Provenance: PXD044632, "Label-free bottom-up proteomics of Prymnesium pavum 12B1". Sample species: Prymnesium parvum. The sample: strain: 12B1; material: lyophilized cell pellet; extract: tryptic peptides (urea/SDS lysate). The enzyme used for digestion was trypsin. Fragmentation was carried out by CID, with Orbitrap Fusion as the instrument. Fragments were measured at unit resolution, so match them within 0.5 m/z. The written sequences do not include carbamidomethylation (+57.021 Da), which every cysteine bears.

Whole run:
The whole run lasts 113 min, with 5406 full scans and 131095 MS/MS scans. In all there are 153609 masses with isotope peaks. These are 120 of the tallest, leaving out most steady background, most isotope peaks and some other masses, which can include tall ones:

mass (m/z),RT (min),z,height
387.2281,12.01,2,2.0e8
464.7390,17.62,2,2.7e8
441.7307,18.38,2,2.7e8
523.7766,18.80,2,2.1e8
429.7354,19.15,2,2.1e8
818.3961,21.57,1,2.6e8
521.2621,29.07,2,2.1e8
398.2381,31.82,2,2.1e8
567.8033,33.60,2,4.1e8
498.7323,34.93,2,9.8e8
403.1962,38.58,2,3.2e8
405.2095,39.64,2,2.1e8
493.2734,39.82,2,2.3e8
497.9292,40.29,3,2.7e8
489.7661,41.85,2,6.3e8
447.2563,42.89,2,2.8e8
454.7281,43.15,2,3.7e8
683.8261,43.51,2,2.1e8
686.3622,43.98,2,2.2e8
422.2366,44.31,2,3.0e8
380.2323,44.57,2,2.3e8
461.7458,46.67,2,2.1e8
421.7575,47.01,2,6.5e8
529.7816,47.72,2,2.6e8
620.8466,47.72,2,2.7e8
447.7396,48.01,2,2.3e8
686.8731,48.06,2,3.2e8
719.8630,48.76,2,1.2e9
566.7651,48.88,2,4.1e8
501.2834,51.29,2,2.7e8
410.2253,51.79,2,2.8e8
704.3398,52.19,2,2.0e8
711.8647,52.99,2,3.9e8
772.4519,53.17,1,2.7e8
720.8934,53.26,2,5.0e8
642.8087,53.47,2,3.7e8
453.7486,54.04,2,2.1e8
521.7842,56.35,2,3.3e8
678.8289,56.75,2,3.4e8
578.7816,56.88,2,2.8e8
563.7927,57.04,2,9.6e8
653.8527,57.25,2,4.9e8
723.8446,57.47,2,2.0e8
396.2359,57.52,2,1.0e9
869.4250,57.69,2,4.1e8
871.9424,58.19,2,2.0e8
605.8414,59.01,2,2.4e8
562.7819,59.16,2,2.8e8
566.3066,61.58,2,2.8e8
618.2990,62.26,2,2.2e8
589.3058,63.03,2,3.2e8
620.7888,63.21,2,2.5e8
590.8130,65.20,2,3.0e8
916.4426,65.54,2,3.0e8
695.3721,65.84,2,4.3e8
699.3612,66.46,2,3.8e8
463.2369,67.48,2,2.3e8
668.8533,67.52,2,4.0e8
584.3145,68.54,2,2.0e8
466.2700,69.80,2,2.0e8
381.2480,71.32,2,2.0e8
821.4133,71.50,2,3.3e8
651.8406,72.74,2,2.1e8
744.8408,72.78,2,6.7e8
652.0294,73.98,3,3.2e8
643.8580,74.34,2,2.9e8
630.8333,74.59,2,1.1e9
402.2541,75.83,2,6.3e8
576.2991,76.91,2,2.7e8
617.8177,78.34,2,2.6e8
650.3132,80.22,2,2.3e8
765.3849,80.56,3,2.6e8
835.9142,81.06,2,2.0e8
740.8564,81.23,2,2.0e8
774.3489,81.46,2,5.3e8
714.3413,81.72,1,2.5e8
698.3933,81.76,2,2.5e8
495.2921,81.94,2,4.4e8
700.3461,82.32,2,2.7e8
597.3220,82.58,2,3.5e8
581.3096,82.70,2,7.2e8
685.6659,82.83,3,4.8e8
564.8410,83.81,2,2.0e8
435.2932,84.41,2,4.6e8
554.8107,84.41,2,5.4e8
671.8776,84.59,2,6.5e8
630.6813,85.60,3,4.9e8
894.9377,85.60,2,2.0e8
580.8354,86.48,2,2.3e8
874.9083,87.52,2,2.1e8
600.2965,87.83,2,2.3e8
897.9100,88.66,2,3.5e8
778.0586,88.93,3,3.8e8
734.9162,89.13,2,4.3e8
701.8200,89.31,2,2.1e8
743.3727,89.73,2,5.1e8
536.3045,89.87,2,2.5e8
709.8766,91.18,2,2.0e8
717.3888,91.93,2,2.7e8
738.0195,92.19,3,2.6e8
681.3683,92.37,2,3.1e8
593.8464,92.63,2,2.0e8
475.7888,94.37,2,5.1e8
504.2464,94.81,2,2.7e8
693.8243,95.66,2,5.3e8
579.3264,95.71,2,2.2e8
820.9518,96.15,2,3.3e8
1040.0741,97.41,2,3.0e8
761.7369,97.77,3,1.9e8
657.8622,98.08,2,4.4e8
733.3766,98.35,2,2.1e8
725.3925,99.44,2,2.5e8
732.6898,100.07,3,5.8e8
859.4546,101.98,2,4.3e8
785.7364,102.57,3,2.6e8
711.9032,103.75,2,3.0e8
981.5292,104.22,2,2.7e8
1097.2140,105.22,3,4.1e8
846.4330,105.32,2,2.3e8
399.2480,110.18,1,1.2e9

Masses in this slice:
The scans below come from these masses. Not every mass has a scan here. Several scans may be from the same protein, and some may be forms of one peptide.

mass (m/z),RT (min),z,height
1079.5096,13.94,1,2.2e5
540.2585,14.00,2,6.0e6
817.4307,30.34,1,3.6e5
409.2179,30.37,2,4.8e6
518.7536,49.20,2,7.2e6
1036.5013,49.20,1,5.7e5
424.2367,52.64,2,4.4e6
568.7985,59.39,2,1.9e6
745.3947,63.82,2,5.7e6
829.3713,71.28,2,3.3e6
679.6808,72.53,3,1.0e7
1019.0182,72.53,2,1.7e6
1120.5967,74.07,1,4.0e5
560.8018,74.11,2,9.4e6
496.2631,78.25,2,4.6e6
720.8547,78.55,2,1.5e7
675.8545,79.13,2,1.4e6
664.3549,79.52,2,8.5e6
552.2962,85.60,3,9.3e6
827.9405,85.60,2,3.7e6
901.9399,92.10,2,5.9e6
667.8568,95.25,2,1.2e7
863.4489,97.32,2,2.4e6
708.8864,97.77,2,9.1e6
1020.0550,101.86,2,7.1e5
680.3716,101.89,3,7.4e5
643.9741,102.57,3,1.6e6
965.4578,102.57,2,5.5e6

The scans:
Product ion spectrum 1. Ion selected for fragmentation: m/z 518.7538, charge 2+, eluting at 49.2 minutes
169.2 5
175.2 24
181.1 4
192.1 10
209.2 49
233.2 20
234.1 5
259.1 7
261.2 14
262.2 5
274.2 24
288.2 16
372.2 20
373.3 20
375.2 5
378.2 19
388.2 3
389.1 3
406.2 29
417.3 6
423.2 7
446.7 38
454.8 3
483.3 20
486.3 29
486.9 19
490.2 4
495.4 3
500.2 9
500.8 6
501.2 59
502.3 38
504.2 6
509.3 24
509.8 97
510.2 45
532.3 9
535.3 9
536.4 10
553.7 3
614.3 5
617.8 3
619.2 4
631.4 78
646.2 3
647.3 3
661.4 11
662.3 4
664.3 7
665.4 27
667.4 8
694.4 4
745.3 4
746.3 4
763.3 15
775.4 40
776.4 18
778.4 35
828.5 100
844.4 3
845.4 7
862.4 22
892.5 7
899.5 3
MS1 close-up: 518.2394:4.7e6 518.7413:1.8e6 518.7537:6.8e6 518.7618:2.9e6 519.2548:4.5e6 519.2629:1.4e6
What each peak is:
* 175.2 = y1 +R
* 274.2 = y2 +V
* 373.3 = y3 +V
* 502.3 = y4 +E
* 631.4 = y5 +E
* 778.4 = y6 +F
* 892.5 = y7 +N
* 446.7 = y7 2+
* 490.2 = y8 2+ +S
* 259.1 = b3 +GSN
* 406.2 = b4 +F
* 535.3 = b5 +E
* 664.3 = b6 +E
* 763.3 = b7 +V
* 862.4 = b8 +V
* 614.3 = y5-NH3
* 388.2 = b4-H2O
* 389.1 = b4-NH3
* 646.2 = b6-H2O
* 647.3 = b6-NH3
* 745.3 = b7-H2O
* 844.4 = b8-H2O
* 845.4 = b8-NH3
* 378.2 = a4
* 509.8 = p-H2O 2+
Assignment: GSNFEEVVR [0.99]
From: pyruvate carboxylase (AB1Y20_022075, A0AB34JG84)

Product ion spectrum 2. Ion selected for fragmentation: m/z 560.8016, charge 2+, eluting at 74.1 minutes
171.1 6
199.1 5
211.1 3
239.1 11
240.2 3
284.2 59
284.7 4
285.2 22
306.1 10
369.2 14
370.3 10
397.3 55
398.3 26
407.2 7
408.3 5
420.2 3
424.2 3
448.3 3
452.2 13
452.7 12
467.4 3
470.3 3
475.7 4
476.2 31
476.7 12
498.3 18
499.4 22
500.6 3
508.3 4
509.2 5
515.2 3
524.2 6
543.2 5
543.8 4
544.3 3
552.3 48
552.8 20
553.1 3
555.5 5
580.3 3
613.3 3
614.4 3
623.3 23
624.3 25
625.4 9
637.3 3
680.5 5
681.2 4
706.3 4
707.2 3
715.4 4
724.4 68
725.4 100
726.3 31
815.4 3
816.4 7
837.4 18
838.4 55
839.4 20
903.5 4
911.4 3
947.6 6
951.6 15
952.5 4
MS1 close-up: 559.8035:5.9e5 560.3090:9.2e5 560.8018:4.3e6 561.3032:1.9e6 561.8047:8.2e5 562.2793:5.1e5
What each peak is:
* 306.1 = y2 +MR
* 407.2 = y3 +T
* 508.3 = y4 +T
* 623.3 = y5 +D
* 724.4 = y6 +T
* 837.4 = y7 +I
* 476.2 = y8 2+ +L
* 171.1 = b2 +GL
* 284.2 = b3 +L
* 397.3 = b4 +I
* 498.3 = b5 +T
* 613.3 = b6 +D
* 815.4 = b8 +TT
* 706.3 = y6-H2O
* 369.2 = a4
* 470.3 = a5
* 552.3 = p-H2O 2+
Assignment: GLLITDTTMR [0.99]
From: pyruvate carboxylase (AB1Y20_022075, A0AB34JG84)

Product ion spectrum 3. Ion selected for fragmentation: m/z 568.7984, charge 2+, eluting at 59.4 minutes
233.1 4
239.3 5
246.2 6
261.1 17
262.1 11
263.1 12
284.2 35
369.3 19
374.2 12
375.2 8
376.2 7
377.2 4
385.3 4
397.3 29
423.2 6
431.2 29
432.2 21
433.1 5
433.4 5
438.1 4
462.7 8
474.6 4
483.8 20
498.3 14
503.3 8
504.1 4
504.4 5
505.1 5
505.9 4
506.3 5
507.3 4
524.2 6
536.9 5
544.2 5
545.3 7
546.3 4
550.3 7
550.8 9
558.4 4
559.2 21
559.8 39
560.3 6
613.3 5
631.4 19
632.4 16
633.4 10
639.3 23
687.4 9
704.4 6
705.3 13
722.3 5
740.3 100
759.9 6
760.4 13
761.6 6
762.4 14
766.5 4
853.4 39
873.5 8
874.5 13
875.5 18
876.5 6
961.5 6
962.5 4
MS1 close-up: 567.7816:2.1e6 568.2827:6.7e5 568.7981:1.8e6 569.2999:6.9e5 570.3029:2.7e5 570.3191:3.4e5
Compared with scan 2, this peptide measures about 15.99 Da heavier. The peaks in common include that scan's b3, b4, b5 and b6. Shifted by that mass: that scan's y3 to 423.2, y4 to 524.2, y5 to 639.3, y6 to 740.3, y7 to 853.4.
What each peak is:
* 423.2 = y3 +TM(ox)R
* 524.2 = y4 +T
* 639.3 = y5 +D
* 740.3 = y6 +T
* 853.4 = y7 +I
* 483.8 = y8 2+ +L
* 284.2 = b3 +GLL
* 397.3 = b4 +I
* 498.3 = b5 +T
* 613.3 = b6 +D
* 962.5 = b9 +TTM(ox)
* 506.3 = y4-H2O
* 722.3 = y6-H2O
* 369.3 = a4
* 559.8 = p-H2O 2+
Assignment: GLLITDTTM(ox)R [0.99]
From: pyruvate carboxylase (AB1Y20_022075, A0AB34JG84)

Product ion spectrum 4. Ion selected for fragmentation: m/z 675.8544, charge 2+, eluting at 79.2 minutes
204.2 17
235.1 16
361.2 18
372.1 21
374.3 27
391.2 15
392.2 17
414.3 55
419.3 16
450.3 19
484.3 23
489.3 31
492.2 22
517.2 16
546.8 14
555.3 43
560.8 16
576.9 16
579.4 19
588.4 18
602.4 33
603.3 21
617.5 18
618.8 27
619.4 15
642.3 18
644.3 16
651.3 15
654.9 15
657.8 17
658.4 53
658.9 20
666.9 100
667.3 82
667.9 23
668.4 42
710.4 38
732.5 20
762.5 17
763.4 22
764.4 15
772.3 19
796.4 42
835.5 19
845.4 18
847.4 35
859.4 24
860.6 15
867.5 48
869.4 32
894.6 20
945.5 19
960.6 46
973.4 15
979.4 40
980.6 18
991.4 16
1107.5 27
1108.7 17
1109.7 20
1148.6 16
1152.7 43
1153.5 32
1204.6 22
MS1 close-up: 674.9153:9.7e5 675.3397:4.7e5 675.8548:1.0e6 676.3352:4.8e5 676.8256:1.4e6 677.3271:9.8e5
What each peak is:
* 204.2 = y2 +GK
* 374.3 = y4 +VA
* 668.4 = y6 +FM(ox)
* 796.4 = y7 +Q
* 867.5 = y8 +A
* 980.6 = y9 +L
* 1152.7 = y11 +GD
* 576.9 = y11 2+
* 484.3 = b5
* 555.3 = b6 +A
* 1204.6 = b12
* 651.3 = y6-NH3
* 666.9 = p-H2O 2+
* 1153.5 = y11 iso1
Assignment: VVGDLAQFM(ox)VAGK [0.99]
From: pyruvate carboxylase (AB1Y20_022075, A0AB34JG84)

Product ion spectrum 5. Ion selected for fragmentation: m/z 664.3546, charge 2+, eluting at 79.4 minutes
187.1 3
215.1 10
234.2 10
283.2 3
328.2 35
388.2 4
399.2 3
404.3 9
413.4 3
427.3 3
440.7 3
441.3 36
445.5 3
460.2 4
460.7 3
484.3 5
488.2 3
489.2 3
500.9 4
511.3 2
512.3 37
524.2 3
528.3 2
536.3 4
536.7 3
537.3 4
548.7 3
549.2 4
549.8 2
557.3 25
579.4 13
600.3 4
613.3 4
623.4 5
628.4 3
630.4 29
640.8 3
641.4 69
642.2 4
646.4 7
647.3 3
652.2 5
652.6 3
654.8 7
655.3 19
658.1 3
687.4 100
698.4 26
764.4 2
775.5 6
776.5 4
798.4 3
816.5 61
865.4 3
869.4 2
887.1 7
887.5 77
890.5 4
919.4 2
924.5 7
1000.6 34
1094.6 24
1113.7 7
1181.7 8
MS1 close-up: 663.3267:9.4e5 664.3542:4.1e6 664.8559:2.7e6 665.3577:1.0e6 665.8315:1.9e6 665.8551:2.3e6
What each peak is:
* 234.2 = y2 +SK
* 404.3 = y4 +GL
* 630.4 = y6 +PE
* 687.4 = y7 +G
* 816.5 = y8 +E
* 887.5 = y9 +A
* 1000.6 = y10 +L
* 500.9 = y10 2+
* 1113.7 = y11 +L
* 557.3 = y11 2+
* 215.1 = b2 +DV
* 328.2 = b3 +L
* 441.3 = b4 +L
* 512.3 = b5 +A
* 641.4 = b6 +E
* 698.4 = b7 +G
* 924.5 = b9 +PE
* 1094.6 = b11 +GL
* 1181.7 = b12 +S
* 798.4 = y8-H2O
* 869.4 = y9-H2O
* 623.4 = b6-H2O
* 187.1 = a2
* 413.4 = a4
* 484.3 = a5
* 655.3 = p-H2O 2+
* 642.2 = b6 iso1
Assignment: DVLLAEGPEGLSK [0.99]
From: pyruvate carboxylase (AB1Y20_022075, A0AB34JG84)

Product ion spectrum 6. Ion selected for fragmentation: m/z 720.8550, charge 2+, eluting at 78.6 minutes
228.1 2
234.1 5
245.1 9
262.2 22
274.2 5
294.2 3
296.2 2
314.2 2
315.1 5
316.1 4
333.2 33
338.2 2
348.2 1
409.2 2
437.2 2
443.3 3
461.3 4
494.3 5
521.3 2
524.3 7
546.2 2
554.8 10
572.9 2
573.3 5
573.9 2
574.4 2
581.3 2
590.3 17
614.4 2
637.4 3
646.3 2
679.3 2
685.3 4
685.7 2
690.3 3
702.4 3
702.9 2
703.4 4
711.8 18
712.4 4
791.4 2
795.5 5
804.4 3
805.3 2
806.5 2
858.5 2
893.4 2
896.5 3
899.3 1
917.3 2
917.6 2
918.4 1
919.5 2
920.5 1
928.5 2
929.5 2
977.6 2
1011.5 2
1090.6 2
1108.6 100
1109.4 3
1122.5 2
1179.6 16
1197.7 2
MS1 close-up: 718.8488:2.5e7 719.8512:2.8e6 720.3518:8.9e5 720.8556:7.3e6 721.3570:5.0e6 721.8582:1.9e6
What each peak is:
* 338.2 = y2 +YR
* 437.2 = y3 +V
* 524.3 = y4 +S
* 637.4 = y5 +L
* 795.5 = y7 +GT
* 896.5 = y8 +T
* 1108.6 = y10 +PD
* 554.8 = y10 2+
* 1179.6 = y11 +A
* 590.3 = y11 2+
* 262.2 = b2 +NF
* 333.2 = b3 +A
* 646.3 = b6 +PDT
* 703.4 = b7 +G
* 804.4 = b8 +T
* 245.1 = b2-NH3
* 315.1 = b3-H2O
* 685.3 = b7-H2O
* 234.1 = a2
* 711.8 = p-H2O 2+
* 805.3 = b8 iso1
* 1109.4 = y10 iso1
Assignment: NFAPDTGTLSVYR [0.99]
From: pyruvate carboxylase (AB1Y20_022075, A0AB34JG84)

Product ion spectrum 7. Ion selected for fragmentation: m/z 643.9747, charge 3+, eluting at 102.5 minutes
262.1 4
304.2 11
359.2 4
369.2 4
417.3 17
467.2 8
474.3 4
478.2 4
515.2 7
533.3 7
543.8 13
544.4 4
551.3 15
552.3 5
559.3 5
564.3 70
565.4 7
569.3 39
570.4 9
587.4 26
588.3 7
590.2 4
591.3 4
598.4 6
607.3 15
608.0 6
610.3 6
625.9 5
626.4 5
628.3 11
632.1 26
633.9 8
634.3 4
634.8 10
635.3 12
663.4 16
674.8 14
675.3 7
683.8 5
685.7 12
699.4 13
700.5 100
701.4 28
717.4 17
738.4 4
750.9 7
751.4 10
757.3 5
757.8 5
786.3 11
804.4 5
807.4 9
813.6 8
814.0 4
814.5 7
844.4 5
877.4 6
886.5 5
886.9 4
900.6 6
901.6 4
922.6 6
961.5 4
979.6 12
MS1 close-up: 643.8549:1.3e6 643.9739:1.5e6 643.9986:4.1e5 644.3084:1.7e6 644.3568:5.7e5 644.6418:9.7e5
What each peak is:
* 304.2 = y2 +ER
* 417.3 = y3 +I
* 564.3 = y4 +F
* 663.4 = y5 +V
* 807.4 = y7 +GS
* 922.6 = y8 +D
* 979.6 = y9 +G
* 607.3 = y11 2+ +SF
* 886.5 = y17 2+
* 533.3 = b6
* 717.4 = b8 +LA
* 804.4 = b9 +S
* 634.8 = b14 2+
* 683.8 = b15 2+ +V
* 814.0 = b17 2+ +FI
* 961.5 = y9-H2O
* 515.2 = b6-H2O
* 628.3 = b7-H2O
* 674.8 = b15-H2O 2+
* 699.4 = y13 2+ or b8-H2O
* 565.4 = y4 iso1
Assignment: SASSEALASFGDGSVFIER [0.99]
From: pyruvate carboxylase (AB1Y20_022075, A0AB34JG84)

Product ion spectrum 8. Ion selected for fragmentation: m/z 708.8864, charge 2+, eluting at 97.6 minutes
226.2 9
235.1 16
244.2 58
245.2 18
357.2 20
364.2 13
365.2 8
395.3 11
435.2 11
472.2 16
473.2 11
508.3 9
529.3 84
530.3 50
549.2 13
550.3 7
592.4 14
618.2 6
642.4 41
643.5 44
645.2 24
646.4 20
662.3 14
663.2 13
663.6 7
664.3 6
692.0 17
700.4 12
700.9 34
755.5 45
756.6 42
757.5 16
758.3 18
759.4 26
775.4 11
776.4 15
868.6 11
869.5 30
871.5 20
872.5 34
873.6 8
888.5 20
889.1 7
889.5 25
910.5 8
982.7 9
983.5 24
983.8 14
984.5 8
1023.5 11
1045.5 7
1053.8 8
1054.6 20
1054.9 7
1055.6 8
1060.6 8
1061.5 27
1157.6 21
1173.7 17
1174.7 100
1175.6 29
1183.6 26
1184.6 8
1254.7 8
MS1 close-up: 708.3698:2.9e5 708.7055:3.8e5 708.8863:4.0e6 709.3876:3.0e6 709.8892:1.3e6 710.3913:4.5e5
What each peak is:
* 244.2 = y2 +PK
* 357.2 = y3 +I
* 472.2 = y4 +D
* 529.3 = y5 +G
* 642.4 = y6 +L
* 755.5 = y7 +L
* 868.6 = y8 +L
* 982.7 = y9 +N
* 1053.8 = y10 +A
* 235.1 = b2 +YA
* 364.2 = b3 +E
* 435.2 = b4 +A
* 549.2 = b5 +N
* 662.3 = b6 +L
* 775.4 = b7 +L
* 888.5 = b8 +L
* 1060.6 = b10 +GD
* 1173.7 = b11 +I
* 226.2 = y2-H2O
* 645.2 = b6-NH3
* 871.5 = b8-NH3
* 700.9 = p-NH3 2+
Assignment: YAEANLLLGDIPK [0.99]
From: pyruvate carboxylase (AB1Y20_022075, A0AB34JG84)

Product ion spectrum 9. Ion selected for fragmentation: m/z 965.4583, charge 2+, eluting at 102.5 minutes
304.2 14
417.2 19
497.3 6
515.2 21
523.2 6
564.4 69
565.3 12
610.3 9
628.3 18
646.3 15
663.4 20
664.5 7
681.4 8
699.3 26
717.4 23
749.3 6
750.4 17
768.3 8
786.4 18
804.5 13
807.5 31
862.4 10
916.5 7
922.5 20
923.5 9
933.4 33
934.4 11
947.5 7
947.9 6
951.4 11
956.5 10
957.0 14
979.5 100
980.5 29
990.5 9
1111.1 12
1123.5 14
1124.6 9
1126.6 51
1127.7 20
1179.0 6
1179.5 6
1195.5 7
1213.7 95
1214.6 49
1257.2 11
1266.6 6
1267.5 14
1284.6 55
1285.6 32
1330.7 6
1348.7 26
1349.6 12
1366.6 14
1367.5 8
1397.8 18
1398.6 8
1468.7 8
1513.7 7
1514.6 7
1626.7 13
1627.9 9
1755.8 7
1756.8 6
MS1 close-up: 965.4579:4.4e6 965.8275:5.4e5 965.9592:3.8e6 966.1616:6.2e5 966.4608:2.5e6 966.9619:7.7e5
The same neutral mass as scan 7, in a different charge state and at about the same time. Recurring here: scan 7's b9, y2, y3, y4, y5, y7, y8 and y9.
What each peak is:
* 304.2 = y2 +ER
* 417.2 = y3 +I
* 564.4 = y4 +F
* 663.4 = y5 +V
* 750.4 = y6 +S
* 807.5 = y7 +G
* 922.5 = y8 +D
* 979.5 = y9 +G
* 1126.6 = y10 +F
* 1213.7 = y11 +S
* 1284.6 = y12 +A
* 1397.8 = y13 +L
* 1468.7 = y14 +A
* 646.3 = b7
* 717.4 = b8 +A
* 804.5 = b9 +S
* 951.4 = b10 +F
* 1123.5 = b12 +GD
* 1267.5 = b14 +GS
* 1366.6 = b15 +V
* 1513.7 = b16 +F
* 1626.7 = b17 +I
* 1755.8 = b18 +E
* 1195.5 = y11-H2O
* 1266.6 = y12-H2O
* 515.2 = b6-H2O
* 628.3 = b7-H2O
* 699.3 = b8-H2O
* 786.4 = b9-H2O
* 933.4 = b10-H2O
* 990.5 = b11-H2O
* 1348.7 = b15-H2O
* 956.5 = p-H2O 2+
* 565.3 = y4 iso1
* 664.5 = y5 iso1
* 923.5 = y8 iso1
* 934.4 = b10-H2O iso1
* 980.5 = y9 iso1
* 1124.6 = b12 iso1
* 1127.7 = y10 iso1
* 1214.6 = y11 iso1
* 1285.6 = y12 iso1
* 1349.6 = b15-H2O iso1
* 1367.5 = b15 iso1
* 1398.6 = y13 iso1
* 1514.6 = b16 iso1
* 1627.9 = b17 iso1
* 1756.8 = b18 iso1
Assignment: SASSEALASFGDGSVFIER [0.99]
From: pyruvate carboxylase (AB1Y20_022075, A0AB34JG84)

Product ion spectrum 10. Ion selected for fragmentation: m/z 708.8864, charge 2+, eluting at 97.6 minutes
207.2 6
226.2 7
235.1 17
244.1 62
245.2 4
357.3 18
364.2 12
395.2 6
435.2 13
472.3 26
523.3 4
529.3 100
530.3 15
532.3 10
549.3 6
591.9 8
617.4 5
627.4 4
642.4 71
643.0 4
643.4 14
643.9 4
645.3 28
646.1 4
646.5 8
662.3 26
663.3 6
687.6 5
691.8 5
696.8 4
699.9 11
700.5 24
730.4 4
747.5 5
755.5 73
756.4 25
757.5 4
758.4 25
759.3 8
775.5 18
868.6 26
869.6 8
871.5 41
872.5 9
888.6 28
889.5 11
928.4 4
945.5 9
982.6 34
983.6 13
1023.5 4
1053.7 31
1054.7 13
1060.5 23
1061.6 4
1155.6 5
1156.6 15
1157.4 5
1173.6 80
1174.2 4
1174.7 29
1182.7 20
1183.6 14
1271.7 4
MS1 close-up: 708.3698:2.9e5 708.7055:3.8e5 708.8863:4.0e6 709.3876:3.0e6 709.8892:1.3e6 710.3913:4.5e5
Same precursor as scan 8 and at about the same time. Recurring here: scan 8's y3, y4, y5, y6, y7, y8, y9 and y10.
What each peak is:
* 244.1 = y2 +PK
* 357.3 = y3 +I
* 472.3 = y4 +D
* 529.3 = y5 +G
* 642.4 = y6 +L
* 755.5 = y7 +L
* 868.6 = y8 +L
* 982.6 = y9 +N
* 1053.7 = y10 +A
* 1182.7 = y11 +E
* 591.9 = y11 2+
* 627.4 = y12 2+ +A
* 235.1 = b2 +YA
* 364.2 = b3 +E
* 435.2 = b4 +A
* 549.3 = b5 +N
* 662.3 = b6 +L
* 775.5 = b7 +L
* 888.6 = b8 +L
* 945.5 = b9 +G
* 1060.5 = b10 +D
* 1173.6 = b11 +I
* 226.2 = y2-H2O
* 532.3 = b5-NH3
* 645.3 = b6-NH3
* 758.4 = b7-NH3
* 871.5 = b8-NH3
* 1155.6 = b11-H2O
* 1156.6 = b11-NH3
* 207.2 = a2
* 747.5 = a7
* 699.9 = p-H2O 2+
* 530.3 = y5 iso1
* 646.1 = b6-NH3 iso1
* 663.3 = b6 iso1
* 756.4 = y7 iso1
* 759.3 = b7-NH3 iso1
* 869.6 = y8 iso1
* 872.5 = b8-NH3 iso1
* 889.5 = b8 iso1
* 983.6 = y9 iso1
* 1054.7 = y10 iso1
* 1061.6 = b10 iso1
* 1157.4 = b11-NH3 iso1
* 1183.6 = y11 iso1
Assignment: YAEANLLLGDIPK [0.99]
From: pyruvate carboxylase (AB1Y20_022075, A0AB34JG84)

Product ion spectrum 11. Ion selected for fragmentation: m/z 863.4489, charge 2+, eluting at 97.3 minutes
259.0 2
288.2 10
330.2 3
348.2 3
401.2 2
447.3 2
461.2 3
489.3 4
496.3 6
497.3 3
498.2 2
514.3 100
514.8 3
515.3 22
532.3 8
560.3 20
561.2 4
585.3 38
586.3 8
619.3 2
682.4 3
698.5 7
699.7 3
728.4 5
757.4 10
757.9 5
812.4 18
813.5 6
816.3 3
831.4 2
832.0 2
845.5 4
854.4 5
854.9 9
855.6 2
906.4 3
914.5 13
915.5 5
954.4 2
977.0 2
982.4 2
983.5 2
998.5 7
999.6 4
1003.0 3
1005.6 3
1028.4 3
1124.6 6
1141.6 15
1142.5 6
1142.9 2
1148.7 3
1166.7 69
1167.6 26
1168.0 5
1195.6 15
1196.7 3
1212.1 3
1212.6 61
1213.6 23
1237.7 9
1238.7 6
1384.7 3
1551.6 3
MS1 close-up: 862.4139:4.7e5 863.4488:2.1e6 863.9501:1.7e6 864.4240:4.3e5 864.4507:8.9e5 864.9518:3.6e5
What each peak is:
* 288.2 = y2 +LR
* 514.3 = y4 +PE
* 585.3 = y5 +A
* 698.5 = y6 +L
* 812.4 = y7 +N
* 998.5 = y8 +W
* 1166.7 = y10 +PA
* 1237.7 = y11 +A
* 619.3 = y11 2+
* 1384.7 = y12 +M(ox)
* 757.4 = y13 2+ +E
* 489.3 = b4
* 560.3 = b5 +A
* 728.4 = b7 +PA
* 914.5 = b8 +W
* 1028.4 = b9 +N
* 1141.6 = b10 +L
* 1212.6 = b11 +A
* 496.3 = y4-H2O
* 1148.7 = y10-H2O
* 1124.6 = b10-NH3
* 1195.6 = b11-NH3
* 461.2 = a4
* 532.3 = a5
* 561.2 = b5 iso1
* 586.3 = y5 iso1
* 813.5 = y7 iso1
* 915.5 = b8 iso1
* 999.6 = y8 iso1
* 1142.5 = b10 iso1
* 1167.6 = y10 iso1
* 1196.7 = b11-NH3 iso1
* 1213.6 = b11 iso1
* 1238.7 = y11 iso1
Assignment: VIEM(ox)APAWNLAPELR [0.99]
From: pyruvate carboxylase (AB1Y20_022075, A0AB34JG84)

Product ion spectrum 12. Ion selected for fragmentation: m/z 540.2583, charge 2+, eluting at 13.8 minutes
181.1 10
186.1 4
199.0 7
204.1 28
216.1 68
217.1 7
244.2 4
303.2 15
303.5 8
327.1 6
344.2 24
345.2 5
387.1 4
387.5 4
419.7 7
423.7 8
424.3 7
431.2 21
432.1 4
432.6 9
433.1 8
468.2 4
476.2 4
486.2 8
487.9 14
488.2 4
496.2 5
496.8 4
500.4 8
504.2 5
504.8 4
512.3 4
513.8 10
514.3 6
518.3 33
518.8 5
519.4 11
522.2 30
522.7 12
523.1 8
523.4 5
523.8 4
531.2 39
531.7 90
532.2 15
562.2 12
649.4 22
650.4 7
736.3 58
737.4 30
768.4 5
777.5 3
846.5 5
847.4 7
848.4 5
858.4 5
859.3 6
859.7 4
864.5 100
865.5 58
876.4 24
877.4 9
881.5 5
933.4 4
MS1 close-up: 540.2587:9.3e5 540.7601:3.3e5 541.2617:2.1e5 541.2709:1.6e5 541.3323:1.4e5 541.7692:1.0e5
What each peak is:
* 204.1 = y2 +GK
* 303.2 = y3 +V
* 518.3 = y5 +SQ
* 649.4 = y6 +M
* 736.3 = y7 +S
* 864.5 = y8 +Q
* 433.1 = y8 2+
* 496.8 = y9 2+ +Q
* 216.1 = b2 +SQ
* 344.2 = b3 +Q
* 562.2 = b5 +SM
* 876.4 = b8 +SQV
* 933.4 = b9 +G
* 186.1 = y2-H2O
* 500.4 = y5-H2O
* 846.5 = y8-H2O
* 847.4 = y8-NH3
* 423.7 = y8-H2O 2+
* 487.9 = y9-H2O 2+
* 199.0 = b2-NH3
* 327.1 = b3-NH3
* 858.4 = b8-H2O
* 859.3 = b8-NH3
* 431.2 = b4 or y4
* 531.7 = p-H2O 2+
* 650.4 = y6 iso1
* 737.4 = y7 iso1
* 865.5 = y8 iso1
* 877.4 = b8 iso1
Assignment: SQQSMSQVGK [0.99]
From: pyruvate carboxylase (AB1Y20_022075, A0AB34JG84)

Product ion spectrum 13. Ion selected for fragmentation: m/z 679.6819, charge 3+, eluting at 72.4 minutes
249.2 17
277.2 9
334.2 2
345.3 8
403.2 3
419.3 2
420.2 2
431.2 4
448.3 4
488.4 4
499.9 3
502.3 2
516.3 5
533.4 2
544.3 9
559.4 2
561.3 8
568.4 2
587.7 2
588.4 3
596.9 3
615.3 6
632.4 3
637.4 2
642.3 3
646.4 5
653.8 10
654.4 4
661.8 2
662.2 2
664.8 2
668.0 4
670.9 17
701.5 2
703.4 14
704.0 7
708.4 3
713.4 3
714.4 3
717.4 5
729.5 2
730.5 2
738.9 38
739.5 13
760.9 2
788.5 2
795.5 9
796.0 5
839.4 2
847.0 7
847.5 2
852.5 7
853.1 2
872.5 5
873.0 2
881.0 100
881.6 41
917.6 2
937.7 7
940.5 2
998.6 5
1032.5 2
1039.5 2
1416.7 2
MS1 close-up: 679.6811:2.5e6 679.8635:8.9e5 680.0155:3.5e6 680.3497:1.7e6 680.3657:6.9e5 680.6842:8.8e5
What each peak is:
* 345.3 = y3 +PTK
* 588.4 = y6 +GAD
* 998.6 = y10
* 499.9 = y10 2+
* 596.9 = y12 2+ +GH
* 653.8 = y13 2+ +N
* 703.4 = y14 2+ +V
* 738.9 = y15 2+ +A
* 795.5 = y16 2+ +L
* 852.5 = y17 2+ +N
* 881.0 = y18 2+ +G
* 277.2 = b2 +YL
* 448.3 = b4 +GN
* 561.3 = b5 +L
* 632.4 = b6 +A
* 1039.5 = b10
* 847.0 = b17 2+
* 431.2 = b4-NH3
* 544.3 = b5-NH3
* 615.3 = b6-NH3
* 713.4 = b7-H2O
* 714.4 = b7-NH3
* 249.2 = a2
* 533.4 = a5
Assignment: YLGNLAVNGHPAELGADPTK [0.99]
From: pyruvate carboxylase (AB1Y20_022075, A0AB34JG84)

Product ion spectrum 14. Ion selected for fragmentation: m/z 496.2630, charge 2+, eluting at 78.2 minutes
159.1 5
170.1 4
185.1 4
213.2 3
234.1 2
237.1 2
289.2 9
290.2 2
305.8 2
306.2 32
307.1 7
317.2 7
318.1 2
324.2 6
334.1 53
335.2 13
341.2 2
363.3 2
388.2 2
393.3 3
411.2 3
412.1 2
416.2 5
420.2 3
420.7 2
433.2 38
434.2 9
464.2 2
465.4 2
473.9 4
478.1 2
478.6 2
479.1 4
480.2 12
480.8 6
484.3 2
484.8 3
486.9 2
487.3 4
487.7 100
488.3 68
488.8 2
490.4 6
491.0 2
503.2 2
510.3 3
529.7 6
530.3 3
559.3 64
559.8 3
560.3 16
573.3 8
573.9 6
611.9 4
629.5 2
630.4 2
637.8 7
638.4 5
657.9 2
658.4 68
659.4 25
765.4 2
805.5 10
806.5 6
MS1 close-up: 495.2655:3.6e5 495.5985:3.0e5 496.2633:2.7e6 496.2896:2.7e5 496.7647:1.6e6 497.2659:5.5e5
What each peak is:
* 559.3 = y5
* 658.4 = y6 +V
* 805.5 = y7 +F
* 334.1 = b2 +WF
* 433.2 = b3 +V
* 530.3 = b4 +P
* 306.2 = a2
* 487.7 = p-H2O 2+
* 434.2 = b3 iso1
* 659.4 = y6 iso1
* 806.5 = y7 iso1
Assignment: WFVPVTDK [0.99]
From: pyruvate carboxylase (AB1Y20_022075, A0AB34JG84)

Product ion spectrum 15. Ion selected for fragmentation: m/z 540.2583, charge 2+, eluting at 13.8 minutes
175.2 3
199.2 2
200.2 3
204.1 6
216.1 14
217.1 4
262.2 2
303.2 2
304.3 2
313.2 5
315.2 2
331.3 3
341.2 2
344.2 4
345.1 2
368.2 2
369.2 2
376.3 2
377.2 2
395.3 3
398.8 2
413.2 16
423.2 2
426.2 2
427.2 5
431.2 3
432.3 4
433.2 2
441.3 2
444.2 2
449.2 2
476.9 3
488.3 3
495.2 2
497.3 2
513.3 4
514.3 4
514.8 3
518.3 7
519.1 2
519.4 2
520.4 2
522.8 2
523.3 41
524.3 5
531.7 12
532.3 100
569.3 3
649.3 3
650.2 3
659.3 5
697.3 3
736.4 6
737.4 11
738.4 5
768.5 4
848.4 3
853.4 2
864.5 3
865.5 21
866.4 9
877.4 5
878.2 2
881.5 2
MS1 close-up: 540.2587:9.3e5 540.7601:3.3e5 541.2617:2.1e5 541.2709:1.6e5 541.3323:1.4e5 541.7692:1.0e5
The same precursor as scan 12 and at about the same time. The peaks in common include scan 12's b2, b3, y2, y3, y5, y7 and y8.
What each peak is:
* 204.1 = y2 +GK
* 303.2 = y3 +V
* 518.3 = y5 +SQ
* 736.4 = y7 +SM
* 864.5 = y8 +Q
* 216.1 = b2 +SQ
* 344.2 = b3 +Q
* 848.4 = a8
* 413.2 = b4-H2O or y4-H2O
Assignment: SQQSMSQVGK [0.99]
From: pyruvate carboxylase (AB1Y20_022075, A0AB34JG84)

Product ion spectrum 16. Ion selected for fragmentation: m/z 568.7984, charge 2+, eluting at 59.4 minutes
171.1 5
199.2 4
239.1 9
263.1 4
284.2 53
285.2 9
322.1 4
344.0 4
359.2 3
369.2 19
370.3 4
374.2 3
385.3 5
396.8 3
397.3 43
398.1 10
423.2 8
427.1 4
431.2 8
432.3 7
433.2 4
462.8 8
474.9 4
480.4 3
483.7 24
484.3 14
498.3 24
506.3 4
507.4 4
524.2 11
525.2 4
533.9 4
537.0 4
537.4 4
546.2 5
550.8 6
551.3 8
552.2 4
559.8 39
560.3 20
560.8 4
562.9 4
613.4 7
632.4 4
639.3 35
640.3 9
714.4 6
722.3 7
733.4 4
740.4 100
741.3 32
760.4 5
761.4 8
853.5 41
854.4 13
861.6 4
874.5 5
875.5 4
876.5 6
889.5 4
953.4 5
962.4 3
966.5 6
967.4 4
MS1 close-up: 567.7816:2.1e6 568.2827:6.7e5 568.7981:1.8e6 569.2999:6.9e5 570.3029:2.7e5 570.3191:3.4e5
The same precursor as scan 3 and at about the same time. The peaks in common include that scan's b6, b9, y3, y4, y5, y6, y7 and y8 2+.
What each peak is:
* 322.1 = y2 +M(ox)R
* 423.2 = y3 +T
* 524.2 = y4 +T
* 639.3 = y5 +D
* 740.4 = y6 +T
* 853.5 = y7 +I
* 966.5 = y8 +L
* 483.7 = y8 2+
* 171.1 = b2 +GL
* 284.2 = b3 +L
* 397.3 = b4 +I
* 498.3 = b5 +T
* 613.4 = b6 +D
* 714.4 = b7 +T
* 962.4 = b9 +TM(ox)
* 506.3 = y4-H2O
* 722.3 = y6-H2O
* 480.4 = b5-H2O
* 369.2 = a4
* 559.8 = p-H2O 2+
* 398.1 = b4 iso1
* 525.2 = y4 iso1
* 640.3 = y5 iso1
* 741.3 = y6 iso1
* 854.4 = y7 iso1
* 967.4 = y8 iso1
Assignment: GLLITDTTM(ox)R [0.99]
From: pyruvate carboxylase (AB1Y20_022075, A0AB34JG84)

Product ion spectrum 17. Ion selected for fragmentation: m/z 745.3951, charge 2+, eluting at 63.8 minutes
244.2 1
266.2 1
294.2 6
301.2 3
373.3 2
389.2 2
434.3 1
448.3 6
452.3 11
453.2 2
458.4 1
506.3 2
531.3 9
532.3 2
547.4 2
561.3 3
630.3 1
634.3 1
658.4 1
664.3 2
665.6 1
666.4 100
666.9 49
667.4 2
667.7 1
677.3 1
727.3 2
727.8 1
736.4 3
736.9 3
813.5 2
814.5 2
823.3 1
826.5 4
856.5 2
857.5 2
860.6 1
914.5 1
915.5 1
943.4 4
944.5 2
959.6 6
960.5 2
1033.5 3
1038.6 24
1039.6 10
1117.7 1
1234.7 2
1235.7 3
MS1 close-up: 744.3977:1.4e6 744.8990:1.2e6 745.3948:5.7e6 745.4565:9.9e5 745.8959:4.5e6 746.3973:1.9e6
What each peak is:
* 826.5 = y8
* 1038.6 = y10 +PD
* 666.4 = y13 2+ +PPV
* 452.3 = b5
* 664.3 = b7 +PD
* 959.6 = b10 +PVV
* 531.3 = y5 or b6-H2O
* 736.4 = p-H2O 2+
* 453.2 = b5 iso1
* 960.5 = b10 iso1
* 1039.6 = y10 iso1
Assignment: SAPPVPDPVVPSEAK [0.99]
From: pyruvate carboxylase (AB1Y20_022075, A0AB34JG84)

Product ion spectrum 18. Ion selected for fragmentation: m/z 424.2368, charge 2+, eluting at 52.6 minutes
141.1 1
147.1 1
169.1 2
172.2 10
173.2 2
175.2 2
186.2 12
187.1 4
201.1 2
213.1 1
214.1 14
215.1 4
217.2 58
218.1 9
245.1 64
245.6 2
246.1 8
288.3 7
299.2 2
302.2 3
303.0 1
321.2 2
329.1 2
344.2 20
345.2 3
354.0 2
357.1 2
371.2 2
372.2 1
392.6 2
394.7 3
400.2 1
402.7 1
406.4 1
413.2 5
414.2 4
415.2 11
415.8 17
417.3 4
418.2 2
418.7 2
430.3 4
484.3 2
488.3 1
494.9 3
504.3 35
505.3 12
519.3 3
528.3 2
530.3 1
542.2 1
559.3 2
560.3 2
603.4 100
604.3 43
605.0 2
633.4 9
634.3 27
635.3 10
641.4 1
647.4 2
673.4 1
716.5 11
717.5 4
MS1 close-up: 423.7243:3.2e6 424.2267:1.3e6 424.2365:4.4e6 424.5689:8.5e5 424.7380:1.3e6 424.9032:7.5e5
What each peak is:
* 175.2 = y1 +R
* 288.3 = y2 +I
* 417.3 = y3 +E
* 504.3 = y4 +S
* 603.4 = y5 +V
* 302.2 = y5 2+
* 716.5 = y6 +L
* 245.1 = b2 +ML
* 344.2 = b3 +V
* 413.2 = b4-H2O
* 217.2 = a2
* 415.2 = p-H2O 2+
* 505.3 = y4 iso1
* 604.3 = y5 iso1
* 717.5 = y6 iso1
Assignment: MLVSEIR [0.98]
From: pyruvate carboxylase (AB1Y20_022075, A0AB34JG84)

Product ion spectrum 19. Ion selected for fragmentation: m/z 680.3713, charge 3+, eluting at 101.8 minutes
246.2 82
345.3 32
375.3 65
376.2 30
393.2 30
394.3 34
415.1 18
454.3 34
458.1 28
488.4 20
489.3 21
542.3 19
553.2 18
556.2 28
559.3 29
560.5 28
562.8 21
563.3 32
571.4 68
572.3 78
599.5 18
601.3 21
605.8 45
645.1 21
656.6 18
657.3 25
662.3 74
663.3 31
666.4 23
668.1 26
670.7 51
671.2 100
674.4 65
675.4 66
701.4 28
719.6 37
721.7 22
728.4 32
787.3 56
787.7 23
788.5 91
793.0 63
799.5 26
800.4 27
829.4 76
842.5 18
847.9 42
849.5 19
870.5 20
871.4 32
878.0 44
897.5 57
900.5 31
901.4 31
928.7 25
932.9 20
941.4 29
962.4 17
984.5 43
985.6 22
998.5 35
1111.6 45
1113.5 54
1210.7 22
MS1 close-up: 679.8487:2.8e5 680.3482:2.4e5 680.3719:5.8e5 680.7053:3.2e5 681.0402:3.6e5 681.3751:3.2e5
What each peak is:
* 246.2 = y2 +AR
* 345.3 = y3 +V
* 572.3 = y5 +NI
* 701.4 = y6 +E
* 829.4 = y7 +Q
* 599.5 = y11 2+
* 728.4 = y13 2+ +EE
* 871.4 = y16 2+ +ATL
* 842.5 = b9
* 941.4 = b10 +V
* 998.5 = b11 +G
* 1111.6 = b12 +L
* 556.2 = b12 2+
* 1210.7 = b13 +V
* 605.8 = b13 2+
* 847.9 = b17 2+
* 897.5 = b18 2+ +V
* 932.9 = b19 2+ +A
* 674.4 = p-H2O 3+
Assignment: IAGGATLEEVGLVQENIVAR [0.99]
From: pyruvate carboxylase (AB1Y20_022075, A0AB34JG84)

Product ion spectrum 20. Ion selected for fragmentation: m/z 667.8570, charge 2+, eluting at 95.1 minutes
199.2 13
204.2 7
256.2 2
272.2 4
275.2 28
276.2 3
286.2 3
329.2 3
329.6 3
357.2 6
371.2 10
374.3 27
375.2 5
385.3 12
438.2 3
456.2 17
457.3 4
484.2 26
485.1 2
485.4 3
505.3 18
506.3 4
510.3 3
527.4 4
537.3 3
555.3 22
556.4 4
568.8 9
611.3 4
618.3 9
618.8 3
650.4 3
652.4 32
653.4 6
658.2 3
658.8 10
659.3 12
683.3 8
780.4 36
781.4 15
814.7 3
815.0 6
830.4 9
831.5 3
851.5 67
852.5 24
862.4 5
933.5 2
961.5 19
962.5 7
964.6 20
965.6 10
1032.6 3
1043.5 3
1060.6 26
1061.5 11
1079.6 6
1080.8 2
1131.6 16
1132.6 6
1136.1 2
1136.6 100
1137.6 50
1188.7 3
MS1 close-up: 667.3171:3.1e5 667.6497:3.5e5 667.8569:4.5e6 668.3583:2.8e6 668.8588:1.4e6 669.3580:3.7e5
Relative to scan 4, the neutral mass is about 15.99 Da lighter. The peaks in common include scan 4's b5, b6, y2 and y4. Moved by the same mass: that scan's b12 to 1188.7, y6 to 652.4, y7 to 780.4, y8 to 851.5, y9 to 964.6.
What each peak is:
* 204.2 = y2 +GK
* 275.2 = y3 +A
* 374.3 = y4 +V
* 505.3 = y5 +M
* 652.4 = y6 +F
* 780.4 = y7 +Q
* 851.5 = y8 +A
* 964.6 = y9 +L
* 1079.6 = y10 +D
* 1136.6 = y11 +G
* 568.8 = y11 2+
* 618.3 = y12 2+ +V
* 199.2 = b2 +VV
* 256.2 = b3 +G
* 371.2 = b4 +D
* 484.2 = b5 +L
* 555.3 = b6 +A
* 683.3 = b7 +Q
* 830.4 = b8 +F
* 961.5 = b9 +M
* 1060.6 = b10 +V
* 1131.6 = b11 +A
* 1188.7 = b12 +G
* 357.2 = y4-NH3
* 537.3 = b6-H2O
* 1043.5 = b10-NH3
* 456.2 = a5
* 527.4 = a6
* 933.5 = a9
* 1032.6 = a10
* 658.8 = p-H2O 2+
* 375.2 = y4 iso1
* 485.1 = b5 iso1
* 506.3 = y5 iso1
* 556.4 = b6 iso1
* 653.4 = y6 iso1
* 781.4 = y7 iso1
* 831.5 = b8 iso1
* 852.5 = y8 iso1
* 962.5 = b9 iso1
* 965.6 = y9 iso1
* 1061.5 = b10 iso1
* 1132.6 = b11 iso1
* 1137.6 = y11 iso1
Assignment: VVGDLAQFMVAGK [0.99]
From: pyruvate carboxylase (AB1Y20_022075, A0AB34JG84)

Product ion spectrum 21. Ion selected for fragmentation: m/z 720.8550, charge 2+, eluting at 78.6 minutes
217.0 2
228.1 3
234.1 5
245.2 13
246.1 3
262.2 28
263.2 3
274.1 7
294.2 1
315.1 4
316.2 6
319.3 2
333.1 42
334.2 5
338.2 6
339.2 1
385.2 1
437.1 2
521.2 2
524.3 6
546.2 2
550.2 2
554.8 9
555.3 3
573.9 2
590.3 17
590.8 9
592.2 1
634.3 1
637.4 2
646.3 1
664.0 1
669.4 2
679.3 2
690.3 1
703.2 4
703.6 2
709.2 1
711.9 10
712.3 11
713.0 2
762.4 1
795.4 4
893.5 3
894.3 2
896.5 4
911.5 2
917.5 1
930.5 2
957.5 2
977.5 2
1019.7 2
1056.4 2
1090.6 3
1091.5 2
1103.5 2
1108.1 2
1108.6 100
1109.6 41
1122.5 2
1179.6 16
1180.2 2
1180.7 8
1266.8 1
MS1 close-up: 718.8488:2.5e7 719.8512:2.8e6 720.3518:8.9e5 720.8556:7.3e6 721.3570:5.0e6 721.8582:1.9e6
The same precursor as scan 6 and at about the same time. Recurring here: scan 6's y4, y5, y7, y8, y10, y10 2+, y11 and y11 2+.
What each peak is:
* 338.2 = y2 +YR
* 524.3 = y4 +SV
* 637.4 = y5 +L
* 795.4 = y7 +GT
* 896.5 = y8 +T
* 1108.6 = y10 +PD
* 554.8 = y10 2+
* 1179.6 = y11 +A
* 590.3 = y11 2+
* 262.2 = b2 +NF
* 333.1 = b3 +A
* 703.2 = b7
* 917.5 = b9 +TL
* 1103.5 = b11 +SV
* 1090.6 = y10-H2O
* 245.2 = b2-NH3
* 315.1 = b3-H2O
* 316.2 = b3-NH3
* 234.1 = a2
* 711.9 = p-H2O 2+
* 1109.6 = y10 iso1
Assignment: NFAPDTGTLSVYR [0.99]
From: pyruvate carboxylase (AB1Y20_022075, A0AB34JG84)

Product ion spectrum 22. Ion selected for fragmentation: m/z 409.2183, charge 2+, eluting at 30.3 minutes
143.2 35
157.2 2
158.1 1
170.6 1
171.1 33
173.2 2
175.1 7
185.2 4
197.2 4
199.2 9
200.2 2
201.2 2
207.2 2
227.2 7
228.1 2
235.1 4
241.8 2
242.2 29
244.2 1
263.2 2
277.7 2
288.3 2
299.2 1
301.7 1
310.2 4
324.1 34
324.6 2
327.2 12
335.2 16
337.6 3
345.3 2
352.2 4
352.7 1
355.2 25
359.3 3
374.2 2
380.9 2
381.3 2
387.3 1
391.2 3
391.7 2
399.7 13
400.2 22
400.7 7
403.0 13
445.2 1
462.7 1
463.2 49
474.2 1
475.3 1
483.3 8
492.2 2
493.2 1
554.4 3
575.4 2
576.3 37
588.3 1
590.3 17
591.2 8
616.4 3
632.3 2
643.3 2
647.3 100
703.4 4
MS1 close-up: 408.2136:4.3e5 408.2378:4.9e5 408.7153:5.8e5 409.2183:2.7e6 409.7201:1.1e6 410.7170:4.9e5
What each peak is:
* 175.1 = y1 +R
* 335.2 = y2 +C
* 463.2 = y3 +Q
* 576.3 = y4 +L
* 647.3 = y5 +A
* 324.1 = y5 2+
* 171.1 = b2 +GI
* 242.2 = b3 +A
* 355.2 = b4 +L
* 483.3 = b5 +Q
* 157.2 = y1-H2O
* 143.2 = a2
* 327.2 = a4
* 400.2 = p-H2O 2+
Assignment: GIALQCR [0.95]
From: pyruvate carboxylase (AB1Y20_022075, A0AB34JG84)

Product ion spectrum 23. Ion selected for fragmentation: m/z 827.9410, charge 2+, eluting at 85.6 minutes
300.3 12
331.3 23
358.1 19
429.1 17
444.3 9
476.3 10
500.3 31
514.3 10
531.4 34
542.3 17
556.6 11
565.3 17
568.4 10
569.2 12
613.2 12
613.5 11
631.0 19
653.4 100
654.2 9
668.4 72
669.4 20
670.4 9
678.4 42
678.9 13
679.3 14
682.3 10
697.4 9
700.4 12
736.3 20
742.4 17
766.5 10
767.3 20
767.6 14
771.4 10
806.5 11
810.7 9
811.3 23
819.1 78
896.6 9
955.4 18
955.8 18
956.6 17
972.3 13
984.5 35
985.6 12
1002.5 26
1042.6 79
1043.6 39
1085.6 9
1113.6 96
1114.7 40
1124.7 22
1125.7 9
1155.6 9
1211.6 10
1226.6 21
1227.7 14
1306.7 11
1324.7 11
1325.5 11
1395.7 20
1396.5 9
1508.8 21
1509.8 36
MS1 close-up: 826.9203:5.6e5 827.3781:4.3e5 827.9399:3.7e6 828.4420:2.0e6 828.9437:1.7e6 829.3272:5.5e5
What each peak is:
* 331.3 = y3 +AIK
* 444.3 = y4 +I
* 531.4 = y5 +S
* 668.4 = y6 +H
* 767.3 = y7 +V
* 955.4 = y9 +MG
* 1042.6 = y10 +S
* 1113.6 = y11 +A
* 1226.6 = y12 +L
* 678.4 = y13 2+ +E
* 771.4 = y15 2+ +AD
* 300.3 = b3 +LAD
* 429.1 = b4 +E
* 542.3 = b5 +L
* 613.2 = b6 +A
* 700.4 = b7 +S
* 1124.7 = b11
* 1211.6 = b12 +S
* 1324.7 = b13 +I
* 1395.7 = b14 +A
* 1508.8 = b15 +I
* 806.5 = y8-H2O
* 682.3 = b7-H2O
* 1306.7 = b13-H2O
* 514.3 = a5 or y5-NH3
* 819.1 = p-H2O 2+
* 669.4 = y6 iso1
* 1043.6 = y10 iso1
* 1114.7 = y11 iso1
* 1125.7 = b11 iso1
* 1227.7 = y12 iso1
* 1325.5 = b13 iso1
Assignment: LADELASMGVHSIAIK [0.99]
From: pyruvate carboxylase (AB1Y20_022075, A0AB34JG84)

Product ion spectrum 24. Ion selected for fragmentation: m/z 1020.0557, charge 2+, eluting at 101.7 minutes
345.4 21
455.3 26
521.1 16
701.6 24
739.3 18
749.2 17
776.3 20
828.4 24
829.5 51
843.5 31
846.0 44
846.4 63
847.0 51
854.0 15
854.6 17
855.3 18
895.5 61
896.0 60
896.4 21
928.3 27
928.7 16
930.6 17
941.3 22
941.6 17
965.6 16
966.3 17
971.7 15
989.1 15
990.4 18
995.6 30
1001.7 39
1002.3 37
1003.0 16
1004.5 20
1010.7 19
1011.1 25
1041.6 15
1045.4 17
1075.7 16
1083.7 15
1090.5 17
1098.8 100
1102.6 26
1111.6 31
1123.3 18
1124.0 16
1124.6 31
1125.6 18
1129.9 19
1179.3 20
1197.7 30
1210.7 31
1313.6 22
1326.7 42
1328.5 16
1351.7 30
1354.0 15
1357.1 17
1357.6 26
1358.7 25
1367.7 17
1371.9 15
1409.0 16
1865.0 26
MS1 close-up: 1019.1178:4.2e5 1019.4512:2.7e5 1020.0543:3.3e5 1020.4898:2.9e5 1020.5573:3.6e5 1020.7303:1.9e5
The same neutral mass as scan 19, in a different charge state and at about the same time. Shared peaks include scan 19's b10, b12, b13, y3, y6 and y7.
What each peak is:
* 345.4 = y3 +VAR
* 701.6 = y6 +ENI
* 829.5 = y7 +Q
* 928.7 = y8 +V
* 1041.6 = y9 +L
* 1098.8 = y10 +G
* 1197.7 = y11 +V
* 1326.7 = y12 +E
* 941.3 = b10
* 1111.6 = b12 +GL
* 1210.7 = b13 +V
* 1865.0 = b19
* 1011.1 = p-H2O 2+
Assignment: IAGGATLEEVGLVQENIVAR [0.99]
From: pyruvate carboxylase (AB1Y20_022075, A0AB34JG84)

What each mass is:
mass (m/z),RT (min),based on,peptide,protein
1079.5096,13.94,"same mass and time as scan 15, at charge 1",SQQSMSQVGK,pyruvate carboxylase (A0AB34JG84)
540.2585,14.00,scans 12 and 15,SQQSMSQVGK,pyruvate carboxylase (A0AB34JG84)
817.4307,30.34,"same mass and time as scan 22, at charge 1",GIALQCR,pyruvate carboxylase (A0AB34JG84)
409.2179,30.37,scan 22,GIALQCR,pyruvate carboxylase (A0AB34JG84)
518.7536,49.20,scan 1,GSNFEEVVR,pyruvate carboxylase (A0AB34JG84)
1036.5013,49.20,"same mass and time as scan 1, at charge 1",GSNFEEVVR,pyruvate carboxylase (A0AB34JG84)
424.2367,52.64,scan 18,MLVSEIR,pyruvate carboxylase (A0AB34JG84)
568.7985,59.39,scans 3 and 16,GLLITDTTM(ox)R,pyruvate carboxylase (A0AB34JG84)
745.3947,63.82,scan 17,SAPPVPDPVVPSEAK,pyruvate carboxylase (A0AB34JG84)
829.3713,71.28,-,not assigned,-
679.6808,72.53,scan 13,YLGNLAVNGHPAELGADPTK,pyruvate carboxylase (A0AB34JG84)
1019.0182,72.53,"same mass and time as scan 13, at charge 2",YLGNLAVNGHPAELGADPTK,pyruvate carboxylase (A0AB34JG84)
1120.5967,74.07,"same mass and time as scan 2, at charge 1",GLLITDTTMR,pyruvate carboxylase (A0AB34JG84)
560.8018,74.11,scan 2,GLLITDTTMR,pyruvate carboxylase (A0AB34JG84)
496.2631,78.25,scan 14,WFVPVTDK,pyruvate carboxylase (A0AB34JG84)
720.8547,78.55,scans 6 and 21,NFAPDTGTLSVYR,pyruvate carboxylase (A0AB34JG84)
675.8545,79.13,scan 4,VVGDLAQFM(ox)VAGK,pyruvate carboxylase (A0AB34JG84)
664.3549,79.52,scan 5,DVLLAEGPEGLSK,pyruvate carboxylase (A0AB34JG84)
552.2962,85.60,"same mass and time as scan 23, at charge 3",LADELASMGVHSIAIK,pyruvate carboxylase (A0AB34JG84)
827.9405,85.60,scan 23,LADELASMGVHSIAIK,pyruvate carboxylase (A0AB34JG84)
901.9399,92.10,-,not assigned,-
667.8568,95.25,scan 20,VVGDLAQFMVAGK,pyruvate carboxylase (A0AB34JG84)
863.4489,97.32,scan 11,VIEM(ox)APAWNLAPELR,pyruvate carboxylase (A0AB34JG84)
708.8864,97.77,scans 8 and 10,YAEANLLLGDIPK,pyruvate carboxylase (A0AB34JG84)
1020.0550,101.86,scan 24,IAGGATLEEVGLVQENIVAR,pyruvate carboxylase (A0AB34JG84)
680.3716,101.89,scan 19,IAGGATLEEVGLVQENIVAR,pyruvate carboxylase (A0AB34JG84)
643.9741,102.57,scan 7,SASSEALASFGDGSVFIER,pyruvate carboxylase (A0AB34JG84)
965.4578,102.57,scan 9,SASSEALASFGDGSVFIER,pyruvate carboxylase (A0AB34JG84)

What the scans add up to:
- Scans 1, 2, 3, 4, 5, 6, 7, 8, 9, 10, 11, 12, 13, 14, 15, 16, 17, 18, 19, 20, 21, 22, 23 and 24: 16 peptides of pyruvate carboxylase (AB1Y20_022075, A0AB34JG84). These scans cover residues 253-271, 308-322, 385-411, 420-432, 466-474, 534-543, 550-569, 572-586, 598-610, 617-626, 781-796, 809-815, 947-959, 966-978 and 1145-1152 of its 1240 residues.